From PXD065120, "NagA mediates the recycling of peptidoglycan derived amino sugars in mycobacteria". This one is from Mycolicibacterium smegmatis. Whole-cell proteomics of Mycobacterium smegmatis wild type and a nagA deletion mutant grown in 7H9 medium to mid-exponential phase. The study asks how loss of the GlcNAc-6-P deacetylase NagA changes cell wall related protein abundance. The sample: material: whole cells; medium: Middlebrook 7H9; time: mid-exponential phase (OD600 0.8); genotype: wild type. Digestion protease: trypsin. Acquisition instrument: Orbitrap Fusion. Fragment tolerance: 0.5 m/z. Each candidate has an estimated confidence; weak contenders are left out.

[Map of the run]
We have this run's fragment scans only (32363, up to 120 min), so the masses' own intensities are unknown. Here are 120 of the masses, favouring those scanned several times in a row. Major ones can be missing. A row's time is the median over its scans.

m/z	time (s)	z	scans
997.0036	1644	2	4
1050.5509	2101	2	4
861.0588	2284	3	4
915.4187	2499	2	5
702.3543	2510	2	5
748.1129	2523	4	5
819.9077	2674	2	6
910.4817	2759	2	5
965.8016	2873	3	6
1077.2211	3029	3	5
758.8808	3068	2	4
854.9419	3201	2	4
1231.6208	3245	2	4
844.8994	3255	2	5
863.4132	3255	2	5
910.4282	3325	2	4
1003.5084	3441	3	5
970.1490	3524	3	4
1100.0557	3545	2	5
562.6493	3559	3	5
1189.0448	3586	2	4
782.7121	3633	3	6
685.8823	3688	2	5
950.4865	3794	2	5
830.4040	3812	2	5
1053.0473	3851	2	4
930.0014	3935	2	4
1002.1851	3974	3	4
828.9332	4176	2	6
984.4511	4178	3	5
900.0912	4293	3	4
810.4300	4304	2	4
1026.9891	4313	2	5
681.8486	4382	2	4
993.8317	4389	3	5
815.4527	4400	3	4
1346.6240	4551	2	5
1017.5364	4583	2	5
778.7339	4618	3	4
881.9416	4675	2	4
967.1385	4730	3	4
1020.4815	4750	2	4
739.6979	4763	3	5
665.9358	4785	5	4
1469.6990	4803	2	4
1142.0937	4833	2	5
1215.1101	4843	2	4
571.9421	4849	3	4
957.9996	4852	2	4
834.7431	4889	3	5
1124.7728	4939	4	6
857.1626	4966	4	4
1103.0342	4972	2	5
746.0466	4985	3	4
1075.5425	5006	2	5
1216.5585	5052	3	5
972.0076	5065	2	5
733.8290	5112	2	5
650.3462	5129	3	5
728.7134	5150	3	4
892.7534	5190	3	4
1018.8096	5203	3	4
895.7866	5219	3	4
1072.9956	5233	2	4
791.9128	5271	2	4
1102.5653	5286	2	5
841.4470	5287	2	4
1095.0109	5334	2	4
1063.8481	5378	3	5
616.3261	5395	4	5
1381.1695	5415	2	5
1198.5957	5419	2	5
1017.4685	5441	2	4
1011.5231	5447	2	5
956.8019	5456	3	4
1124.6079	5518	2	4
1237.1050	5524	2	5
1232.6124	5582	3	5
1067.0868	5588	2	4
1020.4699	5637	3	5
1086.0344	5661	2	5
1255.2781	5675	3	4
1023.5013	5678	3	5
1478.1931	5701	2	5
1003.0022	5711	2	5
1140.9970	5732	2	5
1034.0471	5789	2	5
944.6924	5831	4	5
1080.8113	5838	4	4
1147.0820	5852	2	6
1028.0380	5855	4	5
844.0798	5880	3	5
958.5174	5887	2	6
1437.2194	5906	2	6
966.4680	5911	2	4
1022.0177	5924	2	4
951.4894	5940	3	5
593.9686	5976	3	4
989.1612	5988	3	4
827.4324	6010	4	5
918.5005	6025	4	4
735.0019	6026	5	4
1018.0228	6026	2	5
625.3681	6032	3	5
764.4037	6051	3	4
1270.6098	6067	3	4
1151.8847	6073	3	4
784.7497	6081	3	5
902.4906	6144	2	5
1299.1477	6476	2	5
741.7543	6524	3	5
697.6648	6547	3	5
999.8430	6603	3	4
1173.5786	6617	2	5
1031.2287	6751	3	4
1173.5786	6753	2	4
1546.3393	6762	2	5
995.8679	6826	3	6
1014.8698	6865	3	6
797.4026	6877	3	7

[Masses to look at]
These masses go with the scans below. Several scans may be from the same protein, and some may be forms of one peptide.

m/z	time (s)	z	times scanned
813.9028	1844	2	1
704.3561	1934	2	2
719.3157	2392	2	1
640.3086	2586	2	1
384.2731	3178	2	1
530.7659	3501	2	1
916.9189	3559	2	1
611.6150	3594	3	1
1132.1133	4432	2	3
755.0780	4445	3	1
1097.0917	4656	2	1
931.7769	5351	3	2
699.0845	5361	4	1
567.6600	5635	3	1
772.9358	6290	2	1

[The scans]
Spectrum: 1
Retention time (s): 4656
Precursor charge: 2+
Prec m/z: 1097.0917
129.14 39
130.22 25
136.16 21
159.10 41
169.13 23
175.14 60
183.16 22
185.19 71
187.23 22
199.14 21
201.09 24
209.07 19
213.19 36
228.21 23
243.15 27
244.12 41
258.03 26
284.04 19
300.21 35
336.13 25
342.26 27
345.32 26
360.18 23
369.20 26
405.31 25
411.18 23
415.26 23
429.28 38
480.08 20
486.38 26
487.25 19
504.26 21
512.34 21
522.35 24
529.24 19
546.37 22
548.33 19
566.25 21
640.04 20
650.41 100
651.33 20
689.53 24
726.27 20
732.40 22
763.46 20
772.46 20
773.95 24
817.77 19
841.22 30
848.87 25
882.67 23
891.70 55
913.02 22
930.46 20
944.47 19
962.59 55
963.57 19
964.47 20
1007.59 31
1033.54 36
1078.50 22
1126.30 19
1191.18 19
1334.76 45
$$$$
Explained peaks: y3 (345.32), y6 (650.41), y7 (763.46), y9 (891.70), y10 (962.59), y11 (1033.54), y14 (1334.76), b2 (187.23), b3 (300.21), b4 (429.28), y1-H2O (129.14), y2-H2O (228.21), b2-H2O (169.13), b4-H2O (411.18), a2 (159.10), y6 13C (651.33), y10 13C (963.57)
Call: SVLEETSLSDVAAGALPAHVVK (90%)
Protein: Rrf2 family protein (Putative transcriptional regulator) (MSMEG_4974, A0R237)

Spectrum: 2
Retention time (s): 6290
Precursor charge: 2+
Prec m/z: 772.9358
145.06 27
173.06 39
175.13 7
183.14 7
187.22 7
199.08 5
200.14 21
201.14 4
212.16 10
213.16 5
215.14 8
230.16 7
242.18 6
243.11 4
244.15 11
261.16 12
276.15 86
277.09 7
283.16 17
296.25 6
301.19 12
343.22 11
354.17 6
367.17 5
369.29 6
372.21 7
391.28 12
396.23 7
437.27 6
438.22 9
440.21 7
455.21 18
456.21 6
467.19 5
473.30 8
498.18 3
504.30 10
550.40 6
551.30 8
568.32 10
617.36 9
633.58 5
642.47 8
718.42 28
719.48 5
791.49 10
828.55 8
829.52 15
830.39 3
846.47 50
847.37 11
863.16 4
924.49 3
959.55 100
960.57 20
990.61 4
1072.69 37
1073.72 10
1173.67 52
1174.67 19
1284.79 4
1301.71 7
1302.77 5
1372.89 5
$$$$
Explained peaks: y1 (175.13), y2 (276.15), y3 (391.28), y4 (504.30), y5 (617.36), y6 (718.42), y7 (846.47), y8 (959.55), y9 (1072.69), y10 (1173.67), y11 (1301.71), y12 (1372.89), b2 (173.06), b3 (244.15), b4 (372.21), b5 (473.30), y7-H2O (828.55), y7-NH3 (829.52), y11-NH3 (1284.79), b4-H2O (354.17), b5-H2O (455.21), b6-H2O (568.32), a2 (145.06), y6 13C (719.48), y7-NH3 13C (830.39), y7 13C (847.37), y8 13C (960.57), y9 13C (1073.72), y10 13C (1174.67), y11 13C (1302.77)
Call: TAAQTIIQTILDTR (99%)
Protein: acyl-CoA oxidase (MSMEG_4474, A0R0Q9)

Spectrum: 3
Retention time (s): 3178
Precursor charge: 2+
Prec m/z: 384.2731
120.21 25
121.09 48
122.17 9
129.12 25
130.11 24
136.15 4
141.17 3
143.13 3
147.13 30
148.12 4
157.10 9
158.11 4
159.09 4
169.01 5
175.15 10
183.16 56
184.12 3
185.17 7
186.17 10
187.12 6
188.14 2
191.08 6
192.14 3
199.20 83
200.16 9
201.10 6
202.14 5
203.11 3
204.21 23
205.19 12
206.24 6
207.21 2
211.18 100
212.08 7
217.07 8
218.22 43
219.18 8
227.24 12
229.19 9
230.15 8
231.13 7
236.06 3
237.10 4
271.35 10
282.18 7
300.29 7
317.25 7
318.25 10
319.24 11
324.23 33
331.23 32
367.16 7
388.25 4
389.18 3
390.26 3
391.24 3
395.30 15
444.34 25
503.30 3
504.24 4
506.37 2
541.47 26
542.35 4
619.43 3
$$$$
Explained peaks: y1 (147.13), y2 (218.22), y3 (331.23), y4 (444.34), y5 (541.47), y5 2+ (271.35), b2 (227.24), b3 (324.23), y1-H2O (129.12), a2 (199.20), y5 13C (542.35)
Call: LLPLIAK (99%)
Protein: acyl-CoA oxidase (MSMEG_4474, A0R0Q9)

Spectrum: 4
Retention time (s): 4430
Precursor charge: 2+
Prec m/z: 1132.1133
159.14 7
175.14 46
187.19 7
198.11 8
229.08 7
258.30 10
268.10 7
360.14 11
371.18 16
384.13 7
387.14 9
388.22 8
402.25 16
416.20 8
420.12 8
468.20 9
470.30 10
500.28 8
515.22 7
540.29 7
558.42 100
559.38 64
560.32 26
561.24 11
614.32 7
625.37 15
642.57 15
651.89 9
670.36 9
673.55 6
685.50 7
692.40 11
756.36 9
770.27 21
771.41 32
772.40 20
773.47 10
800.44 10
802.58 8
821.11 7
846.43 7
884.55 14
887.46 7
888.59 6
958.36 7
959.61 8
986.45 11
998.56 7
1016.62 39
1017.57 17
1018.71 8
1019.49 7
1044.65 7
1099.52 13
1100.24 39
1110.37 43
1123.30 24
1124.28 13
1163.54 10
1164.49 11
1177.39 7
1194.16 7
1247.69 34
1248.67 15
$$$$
Explained peaks: y1 (175.14), y3 (416.20), y5 (642.57), y8 (959.61), y9 (1016.62), b3 (371.18), b4 (468.20), b11 (1247.69), y5-NH3 (625.37), y9-H2O (998.56), y12-H2O 2+ (670.36), b2-NH3 (198.11), a2 (187.19), precursor-H2O 2+ (1123.30), y9 13C (1017.57), b11 13C (1248.67)
Call: TLRPHAETLIDGFGIPEQLR (90%)
Protein: acyl-CoA oxidase (MSMEG_4474, A0R0Q9)

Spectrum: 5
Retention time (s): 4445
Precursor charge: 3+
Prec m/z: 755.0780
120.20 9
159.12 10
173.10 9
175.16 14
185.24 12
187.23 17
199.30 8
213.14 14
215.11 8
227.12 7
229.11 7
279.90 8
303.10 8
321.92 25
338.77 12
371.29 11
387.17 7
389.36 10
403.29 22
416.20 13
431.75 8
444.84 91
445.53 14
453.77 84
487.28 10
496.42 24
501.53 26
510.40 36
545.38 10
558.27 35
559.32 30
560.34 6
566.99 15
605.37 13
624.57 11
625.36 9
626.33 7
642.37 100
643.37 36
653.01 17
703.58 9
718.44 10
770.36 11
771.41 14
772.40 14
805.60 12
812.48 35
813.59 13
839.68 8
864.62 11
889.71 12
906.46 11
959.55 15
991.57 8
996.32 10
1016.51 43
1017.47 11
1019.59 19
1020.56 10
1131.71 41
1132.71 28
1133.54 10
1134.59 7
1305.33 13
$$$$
The same neutral mass as scan 4, in a different charge state and at about the same time. Recurring here: that scan's b3, y1, y3, y5, y8 and y9.
Explained peaks: y1 (175.16), y3 (416.20), y4 (545.38), y5 (642.37), y5 2+ (321.92), y7 (812.48), y8 (959.55), y9 (1016.51), y10 (1131.71), b2 (215.11), b3 (371.29), b5 (605.37), b5 2+ (303.10), b6 2+ (338.77), b7 (805.60), b7 2+ (403.29), b8 (906.46), b8 2+ (453.77), b9 (1019.59), b9 2+ (510.40), b10 2+ (566.99), b11 2+ (624.57), b12 2+ (653.01), a2 (187.23), a9 (991.57), immonium F (120.20), y5 13C (643.37), y7 13C (813.59), y9 13C (1017.47), b9 13C (1020.56)
Call: TLRPHAETLIDGFGIPEQLR (99%)
Protein: acyl-CoA oxidase (MSMEG_4474, A0R0Q9)

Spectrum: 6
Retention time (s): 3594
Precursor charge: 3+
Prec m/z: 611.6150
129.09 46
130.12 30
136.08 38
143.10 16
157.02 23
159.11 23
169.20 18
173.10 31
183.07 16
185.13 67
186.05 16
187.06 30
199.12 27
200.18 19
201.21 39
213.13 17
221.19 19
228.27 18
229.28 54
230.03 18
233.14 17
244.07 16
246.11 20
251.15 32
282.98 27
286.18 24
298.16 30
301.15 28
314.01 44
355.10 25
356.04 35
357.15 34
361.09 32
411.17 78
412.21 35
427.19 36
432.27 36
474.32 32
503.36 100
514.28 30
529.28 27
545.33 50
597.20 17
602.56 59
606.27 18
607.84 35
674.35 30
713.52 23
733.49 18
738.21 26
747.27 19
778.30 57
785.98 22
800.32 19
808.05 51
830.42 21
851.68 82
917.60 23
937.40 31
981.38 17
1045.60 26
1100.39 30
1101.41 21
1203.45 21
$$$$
Explained peaks: y2 (246.11), y3 2+ (173.10), y4 (432.27), y5 (503.36), y6 (602.56), y7 (733.49), y12 2+ (713.52), y13 2+ (778.30), y14 2+ (851.68), b7 (937.40), b8 (1100.39), a2 (251.15), immonium Y (136.08), b8 13C (1101.41)
Call: MFEDREEYMVASVAR (99%)
Protein: acyl-CoA oxidase (MSMEG_4474, A0R0Q9)

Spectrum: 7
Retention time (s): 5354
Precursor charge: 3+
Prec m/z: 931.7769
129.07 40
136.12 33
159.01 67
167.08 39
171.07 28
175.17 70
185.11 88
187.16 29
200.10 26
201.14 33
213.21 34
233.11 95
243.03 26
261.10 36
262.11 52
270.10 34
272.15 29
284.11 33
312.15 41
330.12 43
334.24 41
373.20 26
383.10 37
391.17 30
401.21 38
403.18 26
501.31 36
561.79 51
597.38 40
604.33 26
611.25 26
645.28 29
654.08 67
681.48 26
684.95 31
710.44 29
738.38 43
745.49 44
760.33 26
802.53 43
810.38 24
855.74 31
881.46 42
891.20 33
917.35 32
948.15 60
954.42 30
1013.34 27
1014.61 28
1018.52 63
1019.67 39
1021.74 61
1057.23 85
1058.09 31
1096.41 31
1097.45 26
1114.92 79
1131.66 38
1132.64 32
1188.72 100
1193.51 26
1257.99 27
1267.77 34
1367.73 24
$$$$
Explained peaks: y1 (175.17), y3 (403.18), y5 (611.25), y7 (810.38), y8 (881.46), y9 (1018.52), y10 (1131.66), y12 (1367.73), y15 2+ (855.74), y16 2+ (891.20), y17 2+ (948.15), y18 2+ (1021.74), y19 2+ (1057.23), y20 2+ (1114.92), b2 (261.10), b9 (1013.34), y2-H2O (272.15), b2-H2O (243.03), a2 (233.11), a4 (391.17), y18 3+ or b6 (681.48), y9 13C (1019.67), y10 13C (1132.64)
Call: EMSAFDAFNAVQDHVLHAAQAHIDR (99%)
Protein: acyl-CoA oxidase (MSMEG_4474, A0R0Q9)

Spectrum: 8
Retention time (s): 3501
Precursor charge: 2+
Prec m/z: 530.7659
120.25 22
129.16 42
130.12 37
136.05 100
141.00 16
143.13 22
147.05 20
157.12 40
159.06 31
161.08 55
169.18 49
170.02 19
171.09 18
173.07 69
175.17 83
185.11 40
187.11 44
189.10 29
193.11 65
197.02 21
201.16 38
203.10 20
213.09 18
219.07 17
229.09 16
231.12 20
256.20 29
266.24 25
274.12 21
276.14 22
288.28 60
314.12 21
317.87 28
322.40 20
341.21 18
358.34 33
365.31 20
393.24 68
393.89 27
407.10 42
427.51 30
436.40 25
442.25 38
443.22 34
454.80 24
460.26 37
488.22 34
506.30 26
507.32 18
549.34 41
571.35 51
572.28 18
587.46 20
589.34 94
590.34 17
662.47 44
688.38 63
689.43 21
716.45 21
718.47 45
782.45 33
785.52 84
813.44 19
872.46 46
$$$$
Explained peaks: y1 (175.17), y2 (274.12), y3 (460.26), y4 (589.34), y5 (688.38), y6 (785.52), y6 2+ (393.24), y7 (872.46), b2 (189.10), b3 (276.14), y1-H2O (157.12), y2-H2O (256.20), y3-H2O (442.25), a2 (161.08), immonium W (159.06), y4 13C (590.34), y5 13C (689.43)
Call: GMSPVEWVR (99%)
Protein: acyl-CoA oxidase (MSMEG_4474, A0R0Q9)

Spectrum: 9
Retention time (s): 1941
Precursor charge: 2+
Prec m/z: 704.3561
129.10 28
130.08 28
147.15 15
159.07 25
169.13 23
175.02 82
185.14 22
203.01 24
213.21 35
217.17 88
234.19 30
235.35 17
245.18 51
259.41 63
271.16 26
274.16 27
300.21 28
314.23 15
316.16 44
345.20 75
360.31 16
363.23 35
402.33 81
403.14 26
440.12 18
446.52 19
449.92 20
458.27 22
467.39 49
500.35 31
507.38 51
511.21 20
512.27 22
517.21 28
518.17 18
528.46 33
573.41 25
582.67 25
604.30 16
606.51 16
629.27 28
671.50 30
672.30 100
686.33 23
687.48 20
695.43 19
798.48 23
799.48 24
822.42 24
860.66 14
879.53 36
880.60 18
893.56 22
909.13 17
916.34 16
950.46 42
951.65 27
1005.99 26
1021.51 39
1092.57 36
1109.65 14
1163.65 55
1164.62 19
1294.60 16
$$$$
Explained peaks: y1 (147.15), y4 (507.38), y7 (822.42), y8 (893.56), y9 (950.46), y10 (1021.51), y10 2+ (511.21), y11 (1092.57), y12 (1163.65), y13 (1294.60), b2 (245.18), b3 (316.16), b5 (458.27), y1-H2O (129.10), y1-NH3 (130.08), y5-H2O (604.30), a2 (217.17), precursor-H2O 2+ (695.43), y9 13C (951.65), y12 13C (1164.62)
Call: IMAAAGAAEDGFRK (99%)
Protein: acyl-CoA oxidase (MSMEG_4474, A0R0Q9)

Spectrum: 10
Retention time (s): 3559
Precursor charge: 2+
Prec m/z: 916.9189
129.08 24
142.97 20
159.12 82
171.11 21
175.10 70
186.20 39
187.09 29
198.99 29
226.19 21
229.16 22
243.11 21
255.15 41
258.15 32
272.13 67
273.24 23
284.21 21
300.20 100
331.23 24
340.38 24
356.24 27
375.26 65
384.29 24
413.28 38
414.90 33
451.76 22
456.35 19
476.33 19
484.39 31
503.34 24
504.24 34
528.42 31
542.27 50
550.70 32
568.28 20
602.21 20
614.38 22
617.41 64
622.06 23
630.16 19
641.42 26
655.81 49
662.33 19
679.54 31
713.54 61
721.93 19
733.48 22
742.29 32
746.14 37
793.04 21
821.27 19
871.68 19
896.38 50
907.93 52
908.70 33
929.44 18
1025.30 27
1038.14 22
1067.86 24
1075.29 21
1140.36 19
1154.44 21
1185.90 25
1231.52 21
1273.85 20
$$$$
Same neutral mass as scan 6, in a different charge state. The peaks in common include scan 6's y5, y6, y7 and y12 2+.
Explained peaks: y1 (175.10), y5 (503.34), y6 (602.21), y7 (733.48), y8 (896.38), y9 (1025.30), y10 (1154.44), y11 2+ (655.81), y12 2+ (713.54), b8 2+ (550.70), b9 (1231.52), y2-NH3 (229.16), b5-NH3 (662.33), precursor-H2O 2+ (907.93)
Call: MFEDREEYMVASVAR (99%)
Protein: acyl-CoA oxidase (MSMEG_4474, A0R0Q9)

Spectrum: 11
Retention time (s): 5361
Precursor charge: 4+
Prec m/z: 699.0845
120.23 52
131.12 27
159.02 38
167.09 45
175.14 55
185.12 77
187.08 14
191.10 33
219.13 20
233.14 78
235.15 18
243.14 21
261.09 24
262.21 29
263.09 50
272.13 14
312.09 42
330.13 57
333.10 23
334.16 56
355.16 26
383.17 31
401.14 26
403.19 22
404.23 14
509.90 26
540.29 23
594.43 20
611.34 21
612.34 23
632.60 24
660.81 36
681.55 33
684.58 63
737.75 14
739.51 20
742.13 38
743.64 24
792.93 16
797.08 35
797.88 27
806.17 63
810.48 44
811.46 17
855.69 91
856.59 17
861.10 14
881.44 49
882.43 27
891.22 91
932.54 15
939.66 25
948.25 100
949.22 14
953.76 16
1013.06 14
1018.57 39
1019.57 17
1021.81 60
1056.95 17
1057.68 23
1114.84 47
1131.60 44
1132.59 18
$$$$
Same neutral mass as scan 7, at another charge and at about the same time. Shared peaks include that scan's y9, y10, y15 2+, y16 2+, y17 2+, y18 2+, y19 2+ and y20 2+.
Explained peaks: y1 (175.14), y3 (403.19), y4 (540.29), y5 (611.34), y6 (739.51), y7 (810.48), y8 (881.44), y9 (1018.57), y9 2+ (509.90), y10 (1131.60), y12 2+ (684.58), y13 2+ (742.13), y14 2+ (806.17), y15 2+ (855.69), y16 2+ (891.22), y17 2+ (948.25), y18 2+ (1021.81), y18 3+ (681.55), y19 2+ (1056.95), y20 2+ (1114.84), y20 3+ (743.64), b2 (261.09), b2 2+ (131.12), y2-H2O (272.13), b2-H2O (243.14), b3-H2O (330.13), b4-H2O (401.14), a2 (233.14), y16 3+ or y5-NH3 (594.43), immonium F (120.23), y7 13C (811.46), y8 13C (882.43), y9 13C (1019.57), y10 13C (1132.59)
Call: EMSAFDAFNAVQDHVLHAAQAHIDR (99%)
Protein: acyl-CoA oxidase (MSMEG_4474, A0R0Q9)

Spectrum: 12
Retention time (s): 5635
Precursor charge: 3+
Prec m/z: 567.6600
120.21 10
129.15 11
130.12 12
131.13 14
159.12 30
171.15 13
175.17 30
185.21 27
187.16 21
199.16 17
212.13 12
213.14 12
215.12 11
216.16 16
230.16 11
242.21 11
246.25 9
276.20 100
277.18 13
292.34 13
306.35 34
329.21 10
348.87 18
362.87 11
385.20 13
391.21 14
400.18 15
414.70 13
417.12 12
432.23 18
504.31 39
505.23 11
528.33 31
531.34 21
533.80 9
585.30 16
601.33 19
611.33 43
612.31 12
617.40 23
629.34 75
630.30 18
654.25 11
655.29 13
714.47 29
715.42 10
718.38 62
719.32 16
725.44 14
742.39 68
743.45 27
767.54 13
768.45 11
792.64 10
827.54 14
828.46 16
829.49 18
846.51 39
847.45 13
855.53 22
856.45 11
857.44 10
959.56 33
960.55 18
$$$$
Against scan 2, the neutral mass is about 156.10 Da heavier. The peaks in common include scan 2's y1, y2, y3, y4, y5, y6, y7 and y8. Shifted by that mass: scan 2's b2 to 329.21 (b3 here), b3 to 400.18 (b4 here), b4 to 528.33 (b5 here), b5 to 629.34 (b6 here).
Explained peaks: y1 (175.17), y2 (276.20), y3 (391.21), y4 (504.31), y5 (617.40), y6 (718.38), y7 (846.51), y8 (959.56), b3 (329.21), b4 (400.18), b5 (528.33), b6 (629.34), b7 (742.39), b8 (855.53), y7-NH3 (829.49), b6-H2O (611.33), b7-H2O 2+ (362.87), a1 (129.15), a2 (230.16), a6 (601.33), y4 13C (505.23), b6 13C (630.30), y6 13C (719.32), b7 13C (743.45), y7 13C (847.45), b8 13C (856.45), y8 13C (960.55)
Call: RTAAQTIIQTILDTR (99%)
Protein: acyl-CoA oxidase (MSMEG_4474, A0R0Q9)

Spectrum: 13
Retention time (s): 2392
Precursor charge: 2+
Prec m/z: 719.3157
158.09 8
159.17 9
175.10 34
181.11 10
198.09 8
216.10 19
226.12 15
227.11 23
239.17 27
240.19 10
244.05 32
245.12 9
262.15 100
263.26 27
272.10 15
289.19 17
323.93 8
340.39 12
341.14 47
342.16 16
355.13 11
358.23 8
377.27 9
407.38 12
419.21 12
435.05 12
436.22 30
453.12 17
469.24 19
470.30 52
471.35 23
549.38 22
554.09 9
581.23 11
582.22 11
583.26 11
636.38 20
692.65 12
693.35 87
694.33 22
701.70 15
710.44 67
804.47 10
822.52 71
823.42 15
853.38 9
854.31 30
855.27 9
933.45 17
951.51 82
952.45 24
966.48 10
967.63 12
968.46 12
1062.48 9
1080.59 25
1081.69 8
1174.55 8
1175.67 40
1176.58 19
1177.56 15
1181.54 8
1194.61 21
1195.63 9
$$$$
Explained peaks: y1 (175.10), y2 (289.19), y3 (436.22), y4 (549.38), y5 (636.38), y6 (693.35), y7 (822.52), y8 (951.51), y9 (1080.59), y10 (1194.61), b2 (244.05), b3 (358.23), y1-NH3 (158.09), y2-NH3 (272.10), y3-NH3 (419.21), y7-H2O (804.47), y8-H2O (933.45), y9-H2O (1062.48), b2-H2O (226.12), b2-NH3 (227.11), b3-NH3 (341.14), b4-H2O (469.24), b4-NH3 (470.30), a2 (216.10), precursor-H2O 2+ (710.44), y6 13C (694.33), y7 13C (823.42), y8 13C (952.45), y9 13C (1081.69), y10 13C (1195.63)
Call: QDNEEEGSLFNR (99%)
Protein: acyl-CoA oxidase (MSMEG_4474, A0R0Q9)

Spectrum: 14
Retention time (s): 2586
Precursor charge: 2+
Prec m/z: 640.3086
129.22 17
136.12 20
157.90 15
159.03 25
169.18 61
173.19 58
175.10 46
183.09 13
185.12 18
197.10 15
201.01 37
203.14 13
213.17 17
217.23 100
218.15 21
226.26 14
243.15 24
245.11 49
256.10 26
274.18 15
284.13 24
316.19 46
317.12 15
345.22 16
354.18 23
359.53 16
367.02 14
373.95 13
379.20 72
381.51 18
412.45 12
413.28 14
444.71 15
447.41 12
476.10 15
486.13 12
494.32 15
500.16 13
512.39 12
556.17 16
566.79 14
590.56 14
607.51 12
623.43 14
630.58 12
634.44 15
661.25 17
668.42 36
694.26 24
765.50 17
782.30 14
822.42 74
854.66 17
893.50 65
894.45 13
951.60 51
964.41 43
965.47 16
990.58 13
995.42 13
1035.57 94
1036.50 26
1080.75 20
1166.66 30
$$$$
Against scan 9, this peptide measures about 128.10 Da lighter. Recurring here: scan 9's b2 and b3. Moved by the same mass: that scan's y4 to 379.20 (y3 here), y7 to 694.26 (y6 here), y8 to 765.50 (y7 here), y9 to 822.42 (y8 here), y10 to 893.50 (y9 here).
Explained peaks: y1 (175.10), y3 (379.20), y4 (494.32), y5 (623.43), y6 (694.26), y7 (765.50), y8 (822.42), y9 (893.50), y9 2+ (447.41), y10 (964.41), y11 (1035.57), y12 (1166.66), b2 (245.11), b3 (316.19), a2 (217.23), y9 13C (894.45), y10 13C (965.47), y11 13C (1036.50)
Call: IMAAAGAAEDGFR (99%)
Protein: acyl-CoA oxidase (MSMEG_4474, A0R0Q9)

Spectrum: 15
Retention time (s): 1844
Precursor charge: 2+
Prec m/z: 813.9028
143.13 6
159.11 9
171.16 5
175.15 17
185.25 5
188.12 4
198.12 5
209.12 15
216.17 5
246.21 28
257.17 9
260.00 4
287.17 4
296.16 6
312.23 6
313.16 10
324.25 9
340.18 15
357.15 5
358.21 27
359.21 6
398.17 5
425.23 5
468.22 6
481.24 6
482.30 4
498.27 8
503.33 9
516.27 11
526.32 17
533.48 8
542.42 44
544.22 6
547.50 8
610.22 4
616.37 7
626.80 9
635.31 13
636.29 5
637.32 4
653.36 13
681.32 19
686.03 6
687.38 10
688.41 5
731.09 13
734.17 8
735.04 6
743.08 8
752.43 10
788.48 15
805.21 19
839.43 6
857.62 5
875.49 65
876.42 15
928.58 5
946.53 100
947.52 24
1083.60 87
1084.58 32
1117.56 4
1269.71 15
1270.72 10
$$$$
Explained peaks: y1 (175.15), y2 (246.21), y4 (503.33), y5 (616.37), y6 (687.38), y7 (788.48), y8 (875.49), y9 (946.53), y10 (1083.60), y10 2+ (542.42), y11 (1269.71), y11 2+ (635.31), y12 2+ (686.03), y13 2+ (743.08), b2 (143.13), b3 (257.17), b4 (358.21), b5 (544.22), b6 (681.32), b7 (752.43), b8 (839.43), y3-H2O (357.15), y8-H2O (857.62), y9-H2O (928.58), y10-H2O 2+ (533.48), b4-H2O (340.18), b5-H2O (526.32), a5 (516.27), a6 (653.36), precursor-H2O 2+ (805.21), immonium W (159.11), b4 13C (359.21), y6 13C (688.41), y8 13C (876.42), y9 13C (947.52), y10 13C (1084.58), y11 13C (1270.72)
Call: AANTWHASTAIQEAR (99%)
Protein: acyl-CoA oxidase (MSMEG_4474, A0R0Q9)

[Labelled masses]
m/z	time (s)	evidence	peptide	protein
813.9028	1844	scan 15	AANTWHASTAIQEAR	acyl-CoA oxidase (A0R0Q9)
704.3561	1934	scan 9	IMAAAGAAEDGFRK	acyl-CoA oxidase (A0R0Q9)
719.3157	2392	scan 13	QDNEEEGSLFNR	acyl-CoA oxidase (A0R0Q9)
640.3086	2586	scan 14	IMAAAGAAEDGFR	acyl-CoA oxidase (A0R0Q9)
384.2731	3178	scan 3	LLPLIAK	acyl-CoA oxidase (A0R0Q9)
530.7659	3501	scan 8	GMSPVEWVR	acyl-CoA oxidase (A0R0Q9)
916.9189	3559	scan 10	MFEDREEYMVASVAR	acyl-CoA oxidase (A0R0Q9)
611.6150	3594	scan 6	MFEDREEYMVASVAR	acyl-CoA oxidase (A0R0Q9)
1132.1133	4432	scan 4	TLRPHAETLIDGFGIPEQLR	acyl-CoA oxidase (A0R0Q9)
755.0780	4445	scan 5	TLRPHAETLIDGFGIPEQLR	acyl-CoA oxidase (A0R0Q9)
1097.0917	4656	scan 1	SVLEETSLSDVAAGALPAHVVK	Rrf2 family protein (Putative transcriptional regulator) (A0R237)
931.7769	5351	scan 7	EMSAFDAFNAVQDHVLHAAQAHIDR	acyl-CoA oxidase (A0R0Q9)
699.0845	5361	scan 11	EMSAFDAFNAVQDHVLHAAQAHIDR	acyl-CoA oxidase (A0R0Q9)
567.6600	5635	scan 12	RTAAQTIIQTILDTR	acyl-CoA oxidase (A0R0Q9)
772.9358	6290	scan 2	TAAQTIIQTILDTR	acyl-CoA oxidase (A0R0Q9)

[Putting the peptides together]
- Scans 2, 3, 4, 5, 6, 7, 8, 9, 10, 11, 12, 13, 14 and 15: 11 peptides of acyl-CoA oxidase (MSMEG_4474, A0R0Q9). These scans cover residues 53-66, 331-337, 378-392, 444-452, 465-491, 497-511, 519-543 and 608-627 of its 640 residues.